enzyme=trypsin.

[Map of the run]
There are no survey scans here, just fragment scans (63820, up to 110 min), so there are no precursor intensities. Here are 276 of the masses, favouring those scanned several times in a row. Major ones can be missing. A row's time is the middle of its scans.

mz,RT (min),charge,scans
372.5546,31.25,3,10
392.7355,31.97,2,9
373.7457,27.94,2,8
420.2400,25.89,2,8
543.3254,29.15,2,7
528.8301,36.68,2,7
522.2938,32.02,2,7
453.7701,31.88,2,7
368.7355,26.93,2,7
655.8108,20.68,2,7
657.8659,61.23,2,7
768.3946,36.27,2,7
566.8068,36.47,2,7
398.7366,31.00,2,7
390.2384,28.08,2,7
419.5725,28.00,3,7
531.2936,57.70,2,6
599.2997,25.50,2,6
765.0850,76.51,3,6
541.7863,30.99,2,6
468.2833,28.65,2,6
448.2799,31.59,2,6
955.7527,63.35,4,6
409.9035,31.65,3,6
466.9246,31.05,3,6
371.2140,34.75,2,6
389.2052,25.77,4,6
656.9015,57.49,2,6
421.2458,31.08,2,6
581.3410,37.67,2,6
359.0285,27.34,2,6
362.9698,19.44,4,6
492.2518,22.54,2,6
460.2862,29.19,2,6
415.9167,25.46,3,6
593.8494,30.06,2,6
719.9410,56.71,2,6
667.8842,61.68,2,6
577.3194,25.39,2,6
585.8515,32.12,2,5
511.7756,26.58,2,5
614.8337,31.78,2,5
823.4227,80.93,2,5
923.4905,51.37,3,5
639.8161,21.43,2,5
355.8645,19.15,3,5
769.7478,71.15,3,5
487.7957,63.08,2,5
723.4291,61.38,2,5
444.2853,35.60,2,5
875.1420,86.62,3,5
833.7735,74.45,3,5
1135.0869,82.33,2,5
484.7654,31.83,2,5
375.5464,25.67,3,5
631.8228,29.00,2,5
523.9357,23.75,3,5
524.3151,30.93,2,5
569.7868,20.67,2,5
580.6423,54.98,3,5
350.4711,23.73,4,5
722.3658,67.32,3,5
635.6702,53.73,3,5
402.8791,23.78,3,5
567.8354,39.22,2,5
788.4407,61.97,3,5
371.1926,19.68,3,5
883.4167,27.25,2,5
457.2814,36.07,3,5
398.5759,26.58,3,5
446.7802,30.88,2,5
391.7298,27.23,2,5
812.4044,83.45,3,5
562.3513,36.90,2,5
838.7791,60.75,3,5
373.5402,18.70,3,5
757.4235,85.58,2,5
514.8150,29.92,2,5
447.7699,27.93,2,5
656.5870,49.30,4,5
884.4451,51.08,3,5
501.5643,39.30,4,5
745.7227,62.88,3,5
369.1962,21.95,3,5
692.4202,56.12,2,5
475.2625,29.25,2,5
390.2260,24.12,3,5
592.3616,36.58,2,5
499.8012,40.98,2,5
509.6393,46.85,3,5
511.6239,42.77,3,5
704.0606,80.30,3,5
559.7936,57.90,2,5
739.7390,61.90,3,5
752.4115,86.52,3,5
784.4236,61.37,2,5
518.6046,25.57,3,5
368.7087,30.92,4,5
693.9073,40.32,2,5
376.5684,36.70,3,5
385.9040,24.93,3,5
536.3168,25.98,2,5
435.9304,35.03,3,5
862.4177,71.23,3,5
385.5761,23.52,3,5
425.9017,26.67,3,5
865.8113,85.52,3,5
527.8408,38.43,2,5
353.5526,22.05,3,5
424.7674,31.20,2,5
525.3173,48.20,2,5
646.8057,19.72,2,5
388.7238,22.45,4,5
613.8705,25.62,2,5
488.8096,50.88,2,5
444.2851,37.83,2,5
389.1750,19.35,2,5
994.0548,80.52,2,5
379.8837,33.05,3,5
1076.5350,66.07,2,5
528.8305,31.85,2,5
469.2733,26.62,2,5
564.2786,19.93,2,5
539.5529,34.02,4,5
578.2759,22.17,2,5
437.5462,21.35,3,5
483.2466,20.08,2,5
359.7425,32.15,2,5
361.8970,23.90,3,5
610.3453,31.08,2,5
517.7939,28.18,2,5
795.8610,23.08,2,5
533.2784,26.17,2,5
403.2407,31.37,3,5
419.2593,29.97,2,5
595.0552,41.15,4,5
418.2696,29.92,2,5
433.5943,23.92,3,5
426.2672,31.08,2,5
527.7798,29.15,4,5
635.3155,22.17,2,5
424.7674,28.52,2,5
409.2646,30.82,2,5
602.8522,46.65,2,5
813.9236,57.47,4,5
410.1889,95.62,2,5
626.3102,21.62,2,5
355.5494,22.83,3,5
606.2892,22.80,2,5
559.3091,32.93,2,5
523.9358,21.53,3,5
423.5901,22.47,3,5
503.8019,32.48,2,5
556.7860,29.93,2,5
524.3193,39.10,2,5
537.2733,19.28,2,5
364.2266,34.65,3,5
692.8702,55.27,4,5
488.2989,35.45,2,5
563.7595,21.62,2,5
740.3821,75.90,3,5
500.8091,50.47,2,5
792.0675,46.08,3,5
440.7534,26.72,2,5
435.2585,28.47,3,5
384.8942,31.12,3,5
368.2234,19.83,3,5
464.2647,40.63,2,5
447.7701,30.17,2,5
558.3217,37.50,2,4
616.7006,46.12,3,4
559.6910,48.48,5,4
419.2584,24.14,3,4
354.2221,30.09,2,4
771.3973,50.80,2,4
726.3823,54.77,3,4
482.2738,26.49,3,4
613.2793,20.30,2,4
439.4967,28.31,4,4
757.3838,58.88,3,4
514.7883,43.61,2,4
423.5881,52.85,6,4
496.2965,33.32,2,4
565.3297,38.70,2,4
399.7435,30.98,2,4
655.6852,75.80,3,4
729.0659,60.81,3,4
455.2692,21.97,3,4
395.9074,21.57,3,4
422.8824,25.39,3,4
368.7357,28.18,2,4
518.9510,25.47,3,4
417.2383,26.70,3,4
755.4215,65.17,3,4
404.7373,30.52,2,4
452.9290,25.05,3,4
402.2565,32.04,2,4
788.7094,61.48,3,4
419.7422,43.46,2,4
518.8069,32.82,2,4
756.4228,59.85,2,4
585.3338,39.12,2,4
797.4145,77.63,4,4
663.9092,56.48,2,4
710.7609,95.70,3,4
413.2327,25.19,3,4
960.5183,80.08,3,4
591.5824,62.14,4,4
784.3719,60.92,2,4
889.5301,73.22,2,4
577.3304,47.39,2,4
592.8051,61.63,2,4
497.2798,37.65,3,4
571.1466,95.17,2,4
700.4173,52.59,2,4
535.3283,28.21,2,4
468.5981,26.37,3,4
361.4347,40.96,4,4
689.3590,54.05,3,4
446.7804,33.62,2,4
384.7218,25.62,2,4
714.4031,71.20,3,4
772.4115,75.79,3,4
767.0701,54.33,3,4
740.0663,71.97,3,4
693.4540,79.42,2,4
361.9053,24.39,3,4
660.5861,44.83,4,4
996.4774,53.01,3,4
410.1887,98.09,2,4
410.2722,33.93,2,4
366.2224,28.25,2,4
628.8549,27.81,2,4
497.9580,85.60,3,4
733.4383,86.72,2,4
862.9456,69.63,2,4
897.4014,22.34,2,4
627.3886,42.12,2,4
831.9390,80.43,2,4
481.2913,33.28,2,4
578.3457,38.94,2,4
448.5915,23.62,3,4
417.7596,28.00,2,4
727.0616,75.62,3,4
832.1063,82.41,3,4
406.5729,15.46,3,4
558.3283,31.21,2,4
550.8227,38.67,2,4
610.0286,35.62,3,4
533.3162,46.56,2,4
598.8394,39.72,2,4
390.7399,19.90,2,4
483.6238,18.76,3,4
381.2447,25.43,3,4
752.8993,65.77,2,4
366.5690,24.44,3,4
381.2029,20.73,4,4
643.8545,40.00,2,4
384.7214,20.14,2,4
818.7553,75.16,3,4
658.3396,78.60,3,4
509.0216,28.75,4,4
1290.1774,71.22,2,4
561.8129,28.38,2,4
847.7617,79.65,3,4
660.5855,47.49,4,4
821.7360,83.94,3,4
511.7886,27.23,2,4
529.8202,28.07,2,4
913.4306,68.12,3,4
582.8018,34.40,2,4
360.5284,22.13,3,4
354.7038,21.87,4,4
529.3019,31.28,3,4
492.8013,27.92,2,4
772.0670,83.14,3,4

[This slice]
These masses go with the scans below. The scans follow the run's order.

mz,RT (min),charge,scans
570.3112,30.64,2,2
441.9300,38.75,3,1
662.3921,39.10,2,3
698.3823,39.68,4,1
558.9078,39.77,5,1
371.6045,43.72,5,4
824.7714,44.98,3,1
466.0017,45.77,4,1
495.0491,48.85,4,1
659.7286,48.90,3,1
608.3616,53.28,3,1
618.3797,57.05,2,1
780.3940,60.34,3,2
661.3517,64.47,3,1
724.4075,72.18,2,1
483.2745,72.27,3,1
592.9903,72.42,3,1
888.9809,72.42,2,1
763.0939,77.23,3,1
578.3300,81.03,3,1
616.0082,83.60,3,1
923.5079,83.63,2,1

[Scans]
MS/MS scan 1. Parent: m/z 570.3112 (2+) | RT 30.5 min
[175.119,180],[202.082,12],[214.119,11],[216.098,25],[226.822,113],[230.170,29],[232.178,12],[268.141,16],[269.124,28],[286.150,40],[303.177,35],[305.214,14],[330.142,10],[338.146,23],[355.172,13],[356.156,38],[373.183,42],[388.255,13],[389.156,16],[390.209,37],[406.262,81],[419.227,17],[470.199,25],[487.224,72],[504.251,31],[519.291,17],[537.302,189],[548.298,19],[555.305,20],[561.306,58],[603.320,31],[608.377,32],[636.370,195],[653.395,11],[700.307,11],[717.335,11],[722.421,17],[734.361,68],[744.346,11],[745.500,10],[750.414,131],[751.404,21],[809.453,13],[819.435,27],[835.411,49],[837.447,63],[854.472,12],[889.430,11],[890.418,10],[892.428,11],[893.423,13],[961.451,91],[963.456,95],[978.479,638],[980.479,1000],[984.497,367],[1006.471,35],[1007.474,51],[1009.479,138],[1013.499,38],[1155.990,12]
Annotation:
y1+ 175.119
y2-NH3+ 286.150
y2+ 303.177
cleaved tag 305.214
int NSQ 330.142
y3-NH3+ 373.183
y3+ 390.209
b1+ 406.262
y4-NH3+ 487.224
y4+ 504.251
b2-H2O+ 519.291
b2+ 537.302
precursor-H2O++ 561.306
y5+ 603.320
a3+ 608.377
b3+ 636.370
y6-NH3+ 717.335
a4+ 722.421
y6+ 734.361
b4+ 750.414
a5+ 809.453
b5-H2O+ 819.435
b5+ 837.447
Leading candidate: [TMTpro]-TMVNSQR (0.99)

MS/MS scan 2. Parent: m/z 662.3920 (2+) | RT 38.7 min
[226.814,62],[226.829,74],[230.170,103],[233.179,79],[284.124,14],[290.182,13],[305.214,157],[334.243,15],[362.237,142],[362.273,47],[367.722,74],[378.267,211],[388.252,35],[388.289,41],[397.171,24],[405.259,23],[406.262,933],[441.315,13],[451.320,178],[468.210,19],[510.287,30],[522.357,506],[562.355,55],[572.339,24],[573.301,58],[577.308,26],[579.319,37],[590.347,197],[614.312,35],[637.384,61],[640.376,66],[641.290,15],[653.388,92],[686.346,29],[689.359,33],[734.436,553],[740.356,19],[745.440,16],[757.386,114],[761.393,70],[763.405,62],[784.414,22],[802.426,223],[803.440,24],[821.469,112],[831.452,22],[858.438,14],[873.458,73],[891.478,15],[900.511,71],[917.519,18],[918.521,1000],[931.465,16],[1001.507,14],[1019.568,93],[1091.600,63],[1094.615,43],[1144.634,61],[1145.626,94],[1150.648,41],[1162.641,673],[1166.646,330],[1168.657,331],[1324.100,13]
Annotation:
int PDA 284.124
cleaved tag 305.214
y4++ 367.722
a1+ 378.267
int PSPD 397.171
b1+ 406.262
y1+ 451.320
int PSPDA 468.210
y2+ 522.357
a3+ 562.355
b3-H2O+ 572.339
b3+ 590.347
y3+ 637.384
precursor-H2O++ 653.388
y4+ 734.436
b5-H2O+ 784.414
b5+ 802.426
y5+ 821.469
b6+ 873.458
y6-H2O+ 900.511
y6+ 918.521
Leading candidate: [TMTpro]-TPSPDAK[TMTpro] (0.99)

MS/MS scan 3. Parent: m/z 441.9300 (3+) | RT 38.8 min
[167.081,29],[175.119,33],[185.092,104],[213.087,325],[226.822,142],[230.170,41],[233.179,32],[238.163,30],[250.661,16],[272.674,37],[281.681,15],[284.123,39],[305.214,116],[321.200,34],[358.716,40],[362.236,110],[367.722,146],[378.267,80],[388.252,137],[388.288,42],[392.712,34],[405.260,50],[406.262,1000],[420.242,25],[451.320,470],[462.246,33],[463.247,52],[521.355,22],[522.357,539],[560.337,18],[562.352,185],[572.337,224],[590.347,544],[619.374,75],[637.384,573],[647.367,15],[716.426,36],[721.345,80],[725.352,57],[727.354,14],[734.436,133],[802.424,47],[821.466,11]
The same neutral mass as scan 2, in a different charge state and at about the same time. Recurring here: scan 2's b3+, b5+, y1+, y2+, y3+, y4+, y4++ and y5+.
Annotation:
int PS-H2O 167.081
int PS 185.092
int PD 213.087
int PDA 284.123
cleaved tag 305.214
y4-H2O++ 358.716
y4++ 367.722
a1+ 378.267
b1+ 406.262
y1+ 451.320
y2+ 522.357
a3+ 562.352
b3-H2O+ 572.337
b3+ 590.347
y3-H2O+ 619.374
y3+ 637.384
y4-H2O+ 716.426
y4+ 734.436
b5+ 802.424
y5+ 821.466
Leading candidate: [TMTpro]-TPSPDAK[TMTpro] (0.99)

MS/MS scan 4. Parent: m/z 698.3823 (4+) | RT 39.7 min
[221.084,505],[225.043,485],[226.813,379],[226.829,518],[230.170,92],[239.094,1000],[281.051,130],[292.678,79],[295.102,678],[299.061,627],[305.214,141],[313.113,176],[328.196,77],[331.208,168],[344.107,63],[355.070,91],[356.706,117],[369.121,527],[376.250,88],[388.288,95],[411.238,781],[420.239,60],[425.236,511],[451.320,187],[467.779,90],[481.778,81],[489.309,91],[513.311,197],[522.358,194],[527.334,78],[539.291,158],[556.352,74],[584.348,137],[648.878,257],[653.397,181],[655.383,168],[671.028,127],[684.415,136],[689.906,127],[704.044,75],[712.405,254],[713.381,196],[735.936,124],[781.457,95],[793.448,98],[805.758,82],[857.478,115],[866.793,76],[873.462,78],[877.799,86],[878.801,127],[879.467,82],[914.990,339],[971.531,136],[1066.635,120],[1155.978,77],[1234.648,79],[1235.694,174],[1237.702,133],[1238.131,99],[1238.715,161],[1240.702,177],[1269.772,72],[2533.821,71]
Annotation:
b3++ 292.678
cleaved tag 305.214
b4++ 328.196
b5++ 356.706
b1+ 376.250
b6++ 425.236
y1+ 451.320
b7++ 481.778
b2+ 513.311
y2+ 522.358
b8++ 539.291
a3+ 556.352
b3+ 584.348
y3+ 653.397
b4+ 655.383
a5+ 684.415
b5+ 712.405
b14+++ 713.381
y7++ 735.936
y4+ 781.457
y8++ 793.448
y16+++ 805.758
y9++ 857.478
y10++ 914.990
y11++ 971.531
Leading candidate: [TMTpro]-AHAAGHIDQDK[TMTpro]QEQMAK[TMTpro] (0.99)

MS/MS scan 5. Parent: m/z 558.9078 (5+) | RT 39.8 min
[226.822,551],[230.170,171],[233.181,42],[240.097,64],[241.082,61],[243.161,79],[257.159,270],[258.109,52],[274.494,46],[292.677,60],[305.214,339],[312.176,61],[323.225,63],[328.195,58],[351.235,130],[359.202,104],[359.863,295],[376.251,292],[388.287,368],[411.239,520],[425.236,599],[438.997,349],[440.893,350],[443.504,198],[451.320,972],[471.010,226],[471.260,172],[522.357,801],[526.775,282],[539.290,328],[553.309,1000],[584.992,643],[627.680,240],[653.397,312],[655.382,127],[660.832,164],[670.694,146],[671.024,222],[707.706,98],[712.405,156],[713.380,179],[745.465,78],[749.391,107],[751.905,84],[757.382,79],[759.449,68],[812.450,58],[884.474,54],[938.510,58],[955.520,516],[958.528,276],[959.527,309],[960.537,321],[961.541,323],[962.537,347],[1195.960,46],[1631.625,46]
The same neutral mass as scan 4, in a different charge state and at about the same time. The peaks in common include that scan's b4++, b5+, b6++, b8++, b14+++, y1+, y2+ and y3+.
Annotation:
int QE-H2O 240.097
b2++ 257.159
int QE 258.109
b3++ 292.677
cleaved tag 305.214
b4++ 328.195
b8+++ 359.863
b1+ 376.251
b6++ 425.236
b10+++ 440.893
y1+ 451.320
y2+ 522.357
b8++ 539.290
b11+++ 584.992
b12+++ 627.680
y3+ 653.397
b4+ 655.382
b10++ 660.832
b13+++ 670.694
b13+++ isotope 671.024
b5+ 712.405
b14+++ 713.380
Leading candidate: [TMTpro]-AHAAGHIDQDK[TMTpro]QEQMAK[TMTpro] (0.99)

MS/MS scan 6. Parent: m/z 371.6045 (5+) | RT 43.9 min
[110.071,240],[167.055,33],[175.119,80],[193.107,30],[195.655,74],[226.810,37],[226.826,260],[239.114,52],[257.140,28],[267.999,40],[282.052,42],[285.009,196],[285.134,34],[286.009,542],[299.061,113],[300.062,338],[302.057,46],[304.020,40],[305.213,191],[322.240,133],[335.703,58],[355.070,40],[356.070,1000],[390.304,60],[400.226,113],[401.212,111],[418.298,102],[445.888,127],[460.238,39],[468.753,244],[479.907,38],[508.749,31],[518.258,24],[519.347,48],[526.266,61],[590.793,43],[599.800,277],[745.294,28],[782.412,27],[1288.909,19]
Annotation:
H immonium 110.071
y1+ 175.119
cleaved tag 305.213
y5++ 335.703
a1+ 390.304
y6++ 400.226
y3+ 401.212
b1+ 418.298
y10+++ 445.888
y7-NH3++ 460.238
y7++ 468.753
b2+ 519.347
y8++ 526.266
y9-H2O++ 590.793
y9++ 599.800
y6-NH3+ 782.412
Leading candidate: [TMTpro]-ITHFDHERIPER (0.99)

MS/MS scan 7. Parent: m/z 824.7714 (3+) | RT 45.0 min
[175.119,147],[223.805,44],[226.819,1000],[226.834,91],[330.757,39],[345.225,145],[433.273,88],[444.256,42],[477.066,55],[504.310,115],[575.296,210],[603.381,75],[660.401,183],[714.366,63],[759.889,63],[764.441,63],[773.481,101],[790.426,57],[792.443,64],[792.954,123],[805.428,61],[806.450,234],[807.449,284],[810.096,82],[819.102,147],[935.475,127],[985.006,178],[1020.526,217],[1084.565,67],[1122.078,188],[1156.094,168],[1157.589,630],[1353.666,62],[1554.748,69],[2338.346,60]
Annotation:
y1+ 175.119
b1+ 433.273
b2+ 504.310
y5+ 575.296
b3+ 603.381
b4+ 660.401
y13++ 714.366
b5+ 773.481
precursor-NH3+++ 819.102
y18++ 935.475
y19++ 985.006
y20++ 1020.526
y12-NH3+ 1353.666
y15-NH3+ 1554.748
Leading candidate: [TMTpro]-QAVGIQGSGPVNSQNRPAMTR (0.90)

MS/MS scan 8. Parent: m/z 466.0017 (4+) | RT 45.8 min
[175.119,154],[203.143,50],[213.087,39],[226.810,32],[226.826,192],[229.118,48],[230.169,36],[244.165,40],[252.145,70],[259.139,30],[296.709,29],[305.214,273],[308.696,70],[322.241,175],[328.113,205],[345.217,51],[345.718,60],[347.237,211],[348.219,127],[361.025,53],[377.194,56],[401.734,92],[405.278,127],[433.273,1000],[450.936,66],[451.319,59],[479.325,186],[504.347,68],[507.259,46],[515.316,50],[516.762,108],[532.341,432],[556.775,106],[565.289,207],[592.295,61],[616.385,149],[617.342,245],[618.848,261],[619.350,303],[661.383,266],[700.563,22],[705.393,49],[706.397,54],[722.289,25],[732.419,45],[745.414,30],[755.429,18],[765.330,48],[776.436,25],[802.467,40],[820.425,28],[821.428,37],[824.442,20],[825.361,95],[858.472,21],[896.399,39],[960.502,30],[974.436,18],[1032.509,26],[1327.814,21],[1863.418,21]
Annotation: no ion series assigned
Leading candidate: unassigned

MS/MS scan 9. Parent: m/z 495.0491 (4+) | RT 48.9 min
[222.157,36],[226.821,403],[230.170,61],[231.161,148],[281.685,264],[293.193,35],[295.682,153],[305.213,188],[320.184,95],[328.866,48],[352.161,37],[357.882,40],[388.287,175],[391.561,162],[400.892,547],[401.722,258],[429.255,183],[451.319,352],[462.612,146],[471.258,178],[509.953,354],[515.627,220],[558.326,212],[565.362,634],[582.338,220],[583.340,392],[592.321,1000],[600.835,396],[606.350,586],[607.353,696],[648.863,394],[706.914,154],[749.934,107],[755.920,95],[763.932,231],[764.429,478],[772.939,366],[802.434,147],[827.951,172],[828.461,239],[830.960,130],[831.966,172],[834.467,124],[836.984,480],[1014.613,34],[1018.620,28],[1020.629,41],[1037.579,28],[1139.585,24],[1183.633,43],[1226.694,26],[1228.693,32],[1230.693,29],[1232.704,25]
Annotation:
b1++ 231.161
b2++ 295.682
cleaved tag 305.213
b5+++ 320.184
b6+++ 357.882
b7+++ 400.892
b4++ 401.722
y1+ 451.319
b5-NH3++ 471.258
y2+ 565.362
b7-NH3++ 592.321
b7++ 600.835
b8-NH3++ 648.863
b9++ 706.914
y10-H2O++ 749.934
b10++ 763.932
b4+ 802.434
b7-NH3+ 1183.633
Leading candidate: [TMTpro]-REPDRIEIVNK[TMTpro] (0.99)

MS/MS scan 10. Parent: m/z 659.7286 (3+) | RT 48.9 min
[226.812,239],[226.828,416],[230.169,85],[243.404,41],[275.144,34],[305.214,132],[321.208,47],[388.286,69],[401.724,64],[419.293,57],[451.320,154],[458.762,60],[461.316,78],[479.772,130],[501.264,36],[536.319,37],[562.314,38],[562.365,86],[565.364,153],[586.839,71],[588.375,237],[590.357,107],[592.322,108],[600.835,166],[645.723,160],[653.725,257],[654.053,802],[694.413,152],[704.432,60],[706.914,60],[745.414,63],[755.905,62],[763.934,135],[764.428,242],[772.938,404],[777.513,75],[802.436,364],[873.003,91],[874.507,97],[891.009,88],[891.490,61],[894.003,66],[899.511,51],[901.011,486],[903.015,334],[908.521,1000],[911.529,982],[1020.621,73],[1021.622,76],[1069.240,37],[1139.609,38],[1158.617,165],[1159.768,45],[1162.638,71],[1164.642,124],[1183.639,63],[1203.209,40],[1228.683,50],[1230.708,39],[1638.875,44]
The same neutral mass as scan 9, in a different charge state and at about the same time. Recurring here: that scan's b4+, b4++, b7++, b9++, b10++, y1+ and y2+.
Annotation:
cleaved tag 305.214
b4++ 401.724
y1+ 451.320
b1+ 461.316
b5++ 479.772
b6++ 536.319
a2+ 562.365
y2+ 565.364
y7++ 588.375
b2+ 590.357
b7-NH3++ 592.322
b7++ 600.835
precursor-H2O+++ 653.725
precursor-NH3+++ 654.053
y9++ 694.413
b9++ 706.914
b10++ 763.934
y4+ 777.513
b4+ 802.436
b7-NH3+ 1183.639
Leading candidate: [TMTpro]-REPDRIEIVNK[TMTpro] (0.99)

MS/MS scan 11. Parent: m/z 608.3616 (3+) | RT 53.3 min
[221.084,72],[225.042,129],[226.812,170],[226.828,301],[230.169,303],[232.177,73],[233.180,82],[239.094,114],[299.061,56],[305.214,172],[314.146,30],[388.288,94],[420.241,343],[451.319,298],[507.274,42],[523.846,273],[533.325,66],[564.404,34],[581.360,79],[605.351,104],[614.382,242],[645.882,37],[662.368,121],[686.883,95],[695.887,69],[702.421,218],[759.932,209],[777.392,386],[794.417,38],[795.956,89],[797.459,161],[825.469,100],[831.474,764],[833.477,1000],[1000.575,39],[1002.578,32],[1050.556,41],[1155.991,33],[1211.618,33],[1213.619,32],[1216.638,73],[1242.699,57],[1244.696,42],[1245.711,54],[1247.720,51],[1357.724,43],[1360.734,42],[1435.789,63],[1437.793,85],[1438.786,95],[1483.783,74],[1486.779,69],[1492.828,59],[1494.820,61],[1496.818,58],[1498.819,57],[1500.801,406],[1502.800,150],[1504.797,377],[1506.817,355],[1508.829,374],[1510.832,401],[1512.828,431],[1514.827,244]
Annotation:
cleaved tag 305.214
b1+ 420.241
y1+ 451.319
y3++ 523.846
b2+ 533.325
y4++ 581.360
b5++ 605.351
y2+ 614.382
y5++ 645.882
b3+ 662.368
b6++ 686.883
y6++ 702.421
b4+ 777.392
Leading candidate: [TMTpro]-DLEDK[TMTpro]YK[TMTpro] (0.99)

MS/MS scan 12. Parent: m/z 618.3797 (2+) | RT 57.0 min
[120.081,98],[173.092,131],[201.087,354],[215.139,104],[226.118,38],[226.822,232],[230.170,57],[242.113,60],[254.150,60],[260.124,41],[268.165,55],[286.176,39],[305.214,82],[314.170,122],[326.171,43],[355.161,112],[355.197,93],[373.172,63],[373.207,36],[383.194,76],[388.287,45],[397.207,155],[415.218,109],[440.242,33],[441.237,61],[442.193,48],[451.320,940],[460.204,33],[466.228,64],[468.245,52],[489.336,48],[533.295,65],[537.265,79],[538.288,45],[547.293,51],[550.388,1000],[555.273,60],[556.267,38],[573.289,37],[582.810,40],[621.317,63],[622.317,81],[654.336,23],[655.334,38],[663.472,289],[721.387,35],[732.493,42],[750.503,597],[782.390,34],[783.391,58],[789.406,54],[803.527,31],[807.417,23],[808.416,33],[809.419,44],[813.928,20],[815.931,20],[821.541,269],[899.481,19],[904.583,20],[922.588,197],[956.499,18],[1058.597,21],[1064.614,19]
Annotation:
a2+ 173.092
b2+ 201.087
int IT 215.139
int TAS-H2O 242.113
int TAS 260.124
a3+ 286.176
cleaved tag 305.214
b3+ 314.170
int ITAS 373.207
b4-H2O+ 397.207
b4+ 415.218
y1+ 451.320
b5-H2O+ 468.245
y2+ 550.388
b6-H2O+ 555.273
b6+ 573.289
y3+ 663.472
y4-H2O+ 732.493
y4+ 750.503
y5-H2O+ 803.527
y5+ 821.541
y6-H2O+ 904.583
y6+ 922.588
Leading candidate: AEITASLVK[TMTpro] (0.99)

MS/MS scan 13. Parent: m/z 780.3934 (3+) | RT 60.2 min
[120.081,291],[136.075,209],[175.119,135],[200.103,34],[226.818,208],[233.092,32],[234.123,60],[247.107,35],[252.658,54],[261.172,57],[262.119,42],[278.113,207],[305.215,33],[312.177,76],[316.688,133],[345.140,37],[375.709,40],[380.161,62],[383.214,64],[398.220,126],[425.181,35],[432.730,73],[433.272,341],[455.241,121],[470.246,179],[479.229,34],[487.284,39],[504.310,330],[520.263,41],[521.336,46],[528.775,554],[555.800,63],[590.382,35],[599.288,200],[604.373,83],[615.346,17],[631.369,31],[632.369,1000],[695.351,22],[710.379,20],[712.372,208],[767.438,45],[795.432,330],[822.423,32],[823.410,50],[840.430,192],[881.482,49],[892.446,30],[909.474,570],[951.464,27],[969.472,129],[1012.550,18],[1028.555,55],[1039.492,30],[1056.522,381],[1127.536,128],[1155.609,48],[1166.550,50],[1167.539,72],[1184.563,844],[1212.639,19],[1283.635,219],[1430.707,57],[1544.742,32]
Annotation:
F immonium 120.081
Y immonium 136.075
y1+ 175.119
int AQ 200.103
int NF-CO 234.123
int NF 262.119
int YN 278.113
cleaved tag 305.215
y2+ 312.177
int SEQ 345.140
y3+ 383.214
int YNF 425.181
b1+ 433.272
y4+ 470.246
b2-NH3+ 487.284
b2+ 504.310
y5+ 599.288
a3+ 604.373
b3-NH3+ 615.346
b3+ 632.369
y6-NH3+ 695.351
y6+ 712.372
a4+ 767.438
b4+ 795.432
y7-H2O+ 822.423
y7-NH3+ 823.410
y7+ 840.430
a5+ 881.482
b5-NH3+ 892.446
b5+ 909.474
y8-H2O+ 951.464
y8+ 969.472
y10+ 1127.536
b7+ 1155.609
y11-H2O+ 1166.550
y11-NH3+ 1167.539
y11+ 1184.563
b8+ 1212.639
y12+ 1283.635
y13+ 1430.707
y14+ 1544.742
Leading candidate: [TMTpro]-QAQYNFVGASEQLESAHR (0.99)

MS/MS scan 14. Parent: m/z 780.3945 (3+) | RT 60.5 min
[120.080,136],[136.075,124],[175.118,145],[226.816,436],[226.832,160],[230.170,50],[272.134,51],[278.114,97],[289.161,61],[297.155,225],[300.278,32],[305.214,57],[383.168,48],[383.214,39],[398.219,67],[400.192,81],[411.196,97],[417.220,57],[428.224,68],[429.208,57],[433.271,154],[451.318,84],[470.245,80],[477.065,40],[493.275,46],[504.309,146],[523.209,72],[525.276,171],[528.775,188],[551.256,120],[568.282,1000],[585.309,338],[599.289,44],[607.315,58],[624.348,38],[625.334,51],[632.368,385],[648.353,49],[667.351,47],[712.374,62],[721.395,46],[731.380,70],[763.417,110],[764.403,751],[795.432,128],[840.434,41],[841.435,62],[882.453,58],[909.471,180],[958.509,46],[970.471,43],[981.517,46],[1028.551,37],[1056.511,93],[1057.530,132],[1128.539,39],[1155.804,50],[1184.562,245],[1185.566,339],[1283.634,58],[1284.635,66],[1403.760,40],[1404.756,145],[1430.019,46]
The same precursor as scan 13 and at about the same time. The peaks in common include scan 13's y1+, y3+, y4+, y5+, y6+, y7+, y11+ and y12+.
Annotation:
F immonium 120.080
Y immonium 136.075
y1+ 175.118
cleaved tag 305.214
y3+ 383.214
b1+ 433.271
y4+ 470.245
b2+ 504.309
y5+ 599.289
b3+ 632.368
y6+ 712.374
b4+ 795.432
y7+ 840.434
b5+ 909.471
y9+ 1056.511
y11+ 1184.562
y11+ isotope 1185.566
y12+ 1283.634
y12+ isotope 1284.635
Leading candidate: [TMTpro]-QAQYNFVGASEQLESAHR (0.99)

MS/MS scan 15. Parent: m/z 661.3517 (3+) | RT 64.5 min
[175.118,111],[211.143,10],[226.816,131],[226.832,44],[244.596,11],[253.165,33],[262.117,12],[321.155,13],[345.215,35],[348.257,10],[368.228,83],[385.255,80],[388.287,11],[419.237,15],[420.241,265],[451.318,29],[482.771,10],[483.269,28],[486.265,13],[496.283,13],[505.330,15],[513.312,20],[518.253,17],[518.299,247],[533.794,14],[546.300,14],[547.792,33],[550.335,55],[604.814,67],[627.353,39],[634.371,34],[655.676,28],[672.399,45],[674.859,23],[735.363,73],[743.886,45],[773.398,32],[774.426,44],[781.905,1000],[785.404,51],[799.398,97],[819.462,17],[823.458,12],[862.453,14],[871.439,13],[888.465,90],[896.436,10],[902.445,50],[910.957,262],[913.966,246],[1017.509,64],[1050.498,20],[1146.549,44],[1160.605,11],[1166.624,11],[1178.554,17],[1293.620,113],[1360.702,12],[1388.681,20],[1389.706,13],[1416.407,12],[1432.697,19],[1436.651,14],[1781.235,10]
Annotation:
y1+ 175.118
int PI 211.143
int NF 262.117
b3++ 345.215
y3-NH3+ 368.228
y3+ 385.255
b1+ 420.241
b5++ 483.269
y4-NH3+ 496.283
a2+ 505.330
y4+ 513.312
int LRFE 546.300
b6++ 547.792
b7++ 604.814
y5+ 627.353
precursor-NH3+++ 655.676
b3-NH3+ 672.399
b9++ 735.363
y12-NH3++ 773.398
y6+ 774.426
y12++ 781.905
b10++ 799.398
b4-NH3+ 819.462
y7-NH3+ 871.439
y7+ 888.465
y8+ 1017.509
y9+ 1146.549
y10+ 1293.620
y11-NH3+ 1432.697
Leading candidate: [TMTpro]-DLRFEENFNQPIR (0.99)

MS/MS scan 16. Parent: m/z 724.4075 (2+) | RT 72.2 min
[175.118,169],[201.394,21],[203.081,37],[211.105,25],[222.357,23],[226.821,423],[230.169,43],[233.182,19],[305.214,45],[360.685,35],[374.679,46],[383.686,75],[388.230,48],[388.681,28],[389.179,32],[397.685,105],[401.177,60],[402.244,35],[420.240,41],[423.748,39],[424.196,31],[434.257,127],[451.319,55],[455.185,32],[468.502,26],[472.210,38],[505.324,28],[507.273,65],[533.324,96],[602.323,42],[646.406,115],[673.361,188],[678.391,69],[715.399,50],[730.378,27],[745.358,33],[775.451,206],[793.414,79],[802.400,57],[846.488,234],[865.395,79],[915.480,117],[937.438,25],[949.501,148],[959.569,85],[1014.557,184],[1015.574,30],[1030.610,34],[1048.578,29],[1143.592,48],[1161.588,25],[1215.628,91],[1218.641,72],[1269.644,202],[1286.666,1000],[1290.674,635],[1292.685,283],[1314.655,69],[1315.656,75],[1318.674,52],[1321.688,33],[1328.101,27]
Annotation:
y1+ 175.118
cleaved tag 305.214
y3-NH3+ 401.177
b1+ 434.257
y4-NH3+ 472.210
a2+ 505.324
b2+ 533.324
y5+ 602.323
b3+ 646.406
y6+ 673.361
precursor-H2O++ 715.399
b4+ 775.451
y7+ 802.400
b5+ 846.488
y8+ 915.480
b6+ 959.569
y9+ 1014.557
b7+ 1030.610
Leading candidate: [TMTpro]-EVLEALANER (0.99)

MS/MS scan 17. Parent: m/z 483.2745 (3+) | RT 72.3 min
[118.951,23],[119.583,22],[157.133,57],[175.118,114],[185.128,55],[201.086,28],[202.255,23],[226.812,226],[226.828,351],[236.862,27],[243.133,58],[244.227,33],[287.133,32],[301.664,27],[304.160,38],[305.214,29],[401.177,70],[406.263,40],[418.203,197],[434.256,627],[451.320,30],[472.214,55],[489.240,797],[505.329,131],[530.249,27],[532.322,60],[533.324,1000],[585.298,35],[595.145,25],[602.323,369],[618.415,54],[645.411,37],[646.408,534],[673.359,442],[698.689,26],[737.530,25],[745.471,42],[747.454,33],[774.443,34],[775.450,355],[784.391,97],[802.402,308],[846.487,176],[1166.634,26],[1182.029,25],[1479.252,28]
Same neutral mass as scan 16, in a different charge state and at about the same time. Shared peaks include scan 16's b2+, b3+, b4+, b5+, y1+, y5+, y6+ and y7+.
Annotation:
int AL-CO 157.133
y1+ 175.118
int AL 185.128
int EA 201.086
int LE 243.133
y2-NH3+ 287.133
y5++ 301.664
y2+ 304.160
cleaved tag 305.214
y3-NH3+ 401.177
a1+ 406.263
y3+ 418.203
b1+ 434.256
y4-NH3+ 472.214
y4+ 489.240
a2+ 505.329
b2+ 533.324
y5-NH3+ 585.298
y5+ 602.323
a3+ 618.415
b3+ 646.408
y6+ 673.359
a4+ 747.454
b4+ 775.450
y7-H2O+ 784.391
y7+ 802.402
b5+ 846.487
Leading candidate: [TMTpro]-EVLEALANER (0.99)

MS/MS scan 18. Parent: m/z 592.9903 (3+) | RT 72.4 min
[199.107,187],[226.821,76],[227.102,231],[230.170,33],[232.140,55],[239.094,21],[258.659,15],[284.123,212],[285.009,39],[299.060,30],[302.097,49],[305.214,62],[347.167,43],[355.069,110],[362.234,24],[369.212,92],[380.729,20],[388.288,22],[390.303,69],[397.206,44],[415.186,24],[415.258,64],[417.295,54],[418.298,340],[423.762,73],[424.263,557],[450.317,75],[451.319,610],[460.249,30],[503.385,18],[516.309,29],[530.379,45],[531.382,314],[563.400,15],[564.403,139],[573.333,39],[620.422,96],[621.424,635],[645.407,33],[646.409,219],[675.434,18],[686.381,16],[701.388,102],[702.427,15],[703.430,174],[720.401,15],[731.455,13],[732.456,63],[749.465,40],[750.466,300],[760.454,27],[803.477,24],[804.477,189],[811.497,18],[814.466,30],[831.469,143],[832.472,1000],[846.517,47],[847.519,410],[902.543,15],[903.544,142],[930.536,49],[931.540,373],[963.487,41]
Annotation:
y2+ 232.140
cleaved tag 305.214
y3+ 347.167
b1+ 362.234
y4+ 460.249
b3+ 516.309
b4+ 573.333
b5+ 701.388
y6+ 720.401
b6+ 814.466
y9+ 963.487
Leading candidate: [TMTpro]-GPGGQIGADFIIN[Deamidated]GR (0.85); else something else (0.15)

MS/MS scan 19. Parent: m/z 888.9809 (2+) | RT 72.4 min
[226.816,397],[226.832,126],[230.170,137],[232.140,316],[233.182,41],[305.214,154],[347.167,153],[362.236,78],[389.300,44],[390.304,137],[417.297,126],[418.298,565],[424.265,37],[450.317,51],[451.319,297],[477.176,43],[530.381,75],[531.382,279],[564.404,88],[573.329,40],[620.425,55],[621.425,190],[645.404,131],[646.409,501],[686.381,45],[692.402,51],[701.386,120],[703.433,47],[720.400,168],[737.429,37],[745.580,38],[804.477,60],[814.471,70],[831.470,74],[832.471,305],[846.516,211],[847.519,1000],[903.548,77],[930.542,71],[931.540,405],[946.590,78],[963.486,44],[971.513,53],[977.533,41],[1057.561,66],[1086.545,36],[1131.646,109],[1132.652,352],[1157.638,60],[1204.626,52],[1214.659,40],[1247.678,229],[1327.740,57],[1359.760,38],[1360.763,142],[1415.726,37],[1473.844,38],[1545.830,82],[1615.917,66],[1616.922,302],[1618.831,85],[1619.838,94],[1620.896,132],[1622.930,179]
Same neutral mass as scan 18, at another charge and at about the same time. The peaks in common include that scan's b1+, b4+, b5+, b6+, y2+, y3+, y6+ and y9+.
Annotation:
y2+ 232.140
cleaved tag 305.214
y3+ 347.167
b1+ 362.236
b4+ 573.329
b5+ 701.386
y6+ 720.400
b6+ 814.471
y9+ 963.486
b9+ 1057.561
b10+ 1204.626
y14+ 1415.726
b13+ 1545.830
Leading candidate: [TMTpro]-GPGGQIGADFIIN[Deamidated]GR (0.80); else something else (0.20)

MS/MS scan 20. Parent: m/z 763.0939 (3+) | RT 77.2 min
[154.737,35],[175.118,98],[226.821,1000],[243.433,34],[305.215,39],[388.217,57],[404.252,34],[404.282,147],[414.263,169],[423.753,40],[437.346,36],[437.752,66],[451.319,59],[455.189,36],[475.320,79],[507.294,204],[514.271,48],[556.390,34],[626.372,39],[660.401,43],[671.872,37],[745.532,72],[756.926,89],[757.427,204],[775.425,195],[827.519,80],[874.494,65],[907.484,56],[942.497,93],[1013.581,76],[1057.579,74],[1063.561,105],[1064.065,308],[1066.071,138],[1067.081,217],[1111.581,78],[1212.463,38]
Annotation:
y1+ 175.118
cleaved tag 305.215
b1+ 404.282
y7++ 414.263
b2+ 475.320
y9++ 507.294
y5-NH3+ 626.372
b4+ 660.401
y12++ 671.872
y14++ 756.926
b5+ 775.425
y7+ 827.519
b6+ 874.494
y18++ 942.497
y9+ 1013.581
y10-NH3+ 1111.581
Leading candidate: [TMTpro]-VAGQDVATLDADALAQLRR (0.99)

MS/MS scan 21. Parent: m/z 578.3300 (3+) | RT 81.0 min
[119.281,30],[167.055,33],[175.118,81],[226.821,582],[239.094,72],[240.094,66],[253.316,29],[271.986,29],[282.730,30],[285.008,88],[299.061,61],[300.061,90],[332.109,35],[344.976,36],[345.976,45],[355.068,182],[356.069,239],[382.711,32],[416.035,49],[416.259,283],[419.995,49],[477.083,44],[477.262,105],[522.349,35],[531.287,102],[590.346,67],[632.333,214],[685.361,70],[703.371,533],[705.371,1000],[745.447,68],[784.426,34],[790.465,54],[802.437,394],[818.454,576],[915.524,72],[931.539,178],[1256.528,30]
Annotation:
y1+ 175.118
y4+ 416.259
b2+ 477.262
y5+ 531.287
b3+ 590.346
y6+ 632.333
y7-H2O+ 685.361
y7+ 703.371
b4+ 705.371
y8-H2O+ 784.426
a5+ 790.465
y8+ 802.437
b5+ 818.454
y9+ 915.524
b6+ 931.539
Leading candidate: [TMTpro]-GDLDILVATDVAAR (0.99)

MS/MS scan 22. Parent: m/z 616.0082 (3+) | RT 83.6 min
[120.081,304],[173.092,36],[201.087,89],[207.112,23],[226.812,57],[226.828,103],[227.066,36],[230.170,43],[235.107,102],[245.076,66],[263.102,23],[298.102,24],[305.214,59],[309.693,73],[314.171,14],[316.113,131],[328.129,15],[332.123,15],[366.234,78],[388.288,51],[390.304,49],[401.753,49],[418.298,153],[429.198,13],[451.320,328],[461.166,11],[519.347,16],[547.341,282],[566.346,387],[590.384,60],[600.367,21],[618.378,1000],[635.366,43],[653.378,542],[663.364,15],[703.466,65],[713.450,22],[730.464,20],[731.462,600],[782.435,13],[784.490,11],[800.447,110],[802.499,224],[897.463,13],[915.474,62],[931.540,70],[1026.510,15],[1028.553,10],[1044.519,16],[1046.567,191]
Annotation:
F immonium 120.081
int EA-CO 173.092
int EA 201.087
int FS-CO 207.112
int ED-H2O 227.066
int FS 235.107
int ED 245.076
int DF 263.102
int AED-H2O 298.102
cleaved tag 305.214
int EAL 314.171
int AED 316.113
a1+ 390.304
b1+ 418.298
int LAED 429.198
y1+ 451.320
a2+ 519.347
b2+ 547.341
y2+ 566.346
a3+ 590.384
b3-H2O+ 600.367
b3+ 618.378
y3-H2O+ 635.366
y3+ 653.378
a4+ 703.466
b4-H2O+ 713.450
b4+ 731.462
y4-H2O+ 782.435
b5-H2O+ 784.490
y4+ 800.447
b5+ 802.499
y5-H2O+ 897.463
y5+ 915.474
b6+ 931.540
y6-H2O+ 1026.510
b7-H2O+ 1028.553
y6+ 1044.519
b7+ 1046.567
Leading candidate: [TMTpro]-IEALAEDFSDK[TMTpro] (0.99)

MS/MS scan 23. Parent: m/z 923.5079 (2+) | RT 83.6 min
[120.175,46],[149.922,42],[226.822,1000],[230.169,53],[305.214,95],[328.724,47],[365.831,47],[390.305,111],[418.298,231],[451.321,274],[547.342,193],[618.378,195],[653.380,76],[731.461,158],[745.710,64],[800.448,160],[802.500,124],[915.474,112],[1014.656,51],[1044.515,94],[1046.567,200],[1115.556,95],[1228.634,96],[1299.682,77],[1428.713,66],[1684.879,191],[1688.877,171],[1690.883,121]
The same neutral mass as scan 22, at another charge and at about the same time. The peaks in common include scan 22's b4+, b5+, b7+, y1+, y3+, y4+, y5+ and y6+.
Annotation:
cleaved tag 305.214
a1+ 390.305
b1+ 418.298
y1+ 451.321
b2+ 547.342
b3+ 618.378
y3+ 653.380
b4+ 731.461
y4+ 800.448
b5+ 802.500
y5+ 915.474
y6+ 1044.515
b7+ 1046.567
y7+ 1115.556
y8+ 1228.634
y9+ 1299.682
y10+ 1428.713
Leading candidate: [TMTpro]-IEALAEDFSDK[TMTpro] (0.99)

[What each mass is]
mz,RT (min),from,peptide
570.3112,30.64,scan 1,[TMTpro]-TMVNSQR
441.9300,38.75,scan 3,[TMTpro]-TPSPDAK[TMTpro]
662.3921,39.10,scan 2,[TMTpro]-TPSPDAK[TMTpro]
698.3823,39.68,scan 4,[TMTpro]-AHAAGHIDQDK[TMTpro]QEQMAK[TMTpro]
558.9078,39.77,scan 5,[TMTpro]-AHAAGHIDQDK[TMTpro]QEQMAK[TMTpro]
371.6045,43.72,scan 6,[TMTpro]-ITHFDHERIPER
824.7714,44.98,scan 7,[TMTpro]-QAVGIQGSGPVNSQNRPAMTR
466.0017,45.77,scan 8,unknown
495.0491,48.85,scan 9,[TMTpro]-REPDRIEIVNK[TMTpro]
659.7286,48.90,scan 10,[TMTpro]-REPDRIEIVNK[TMTpro]
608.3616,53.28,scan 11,[TMTpro]-DLEDK[TMTpro]YK[TMTpro]
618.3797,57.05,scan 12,AEITASLVK[TMTpro]
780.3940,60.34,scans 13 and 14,[TMTpro]-QAQYNFVGASEQLESAHR
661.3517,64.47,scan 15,[TMTpro]-DLRFEENFNQPIR
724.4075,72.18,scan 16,[TMTpro]-EVLEALANER
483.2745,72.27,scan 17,[TMTpro]-EVLEALANER
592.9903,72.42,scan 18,[TMTpro]-GPGGQIGADFIIN[Deamidated]GR
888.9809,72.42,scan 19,[TMTpro]-GPGGQIGADFIIN[Deamidated]GR (uncertain)
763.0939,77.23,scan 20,[TMTpro]-VAGQDVATLDADALAQLRR
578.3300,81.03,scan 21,[TMTpro]-GDLDILVATDVAAR
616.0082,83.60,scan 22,[TMTpro]-IEALAEDFSDK[TMTpro]
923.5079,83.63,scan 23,[TMTpro]-IEALAEDFSDK[TMTpro]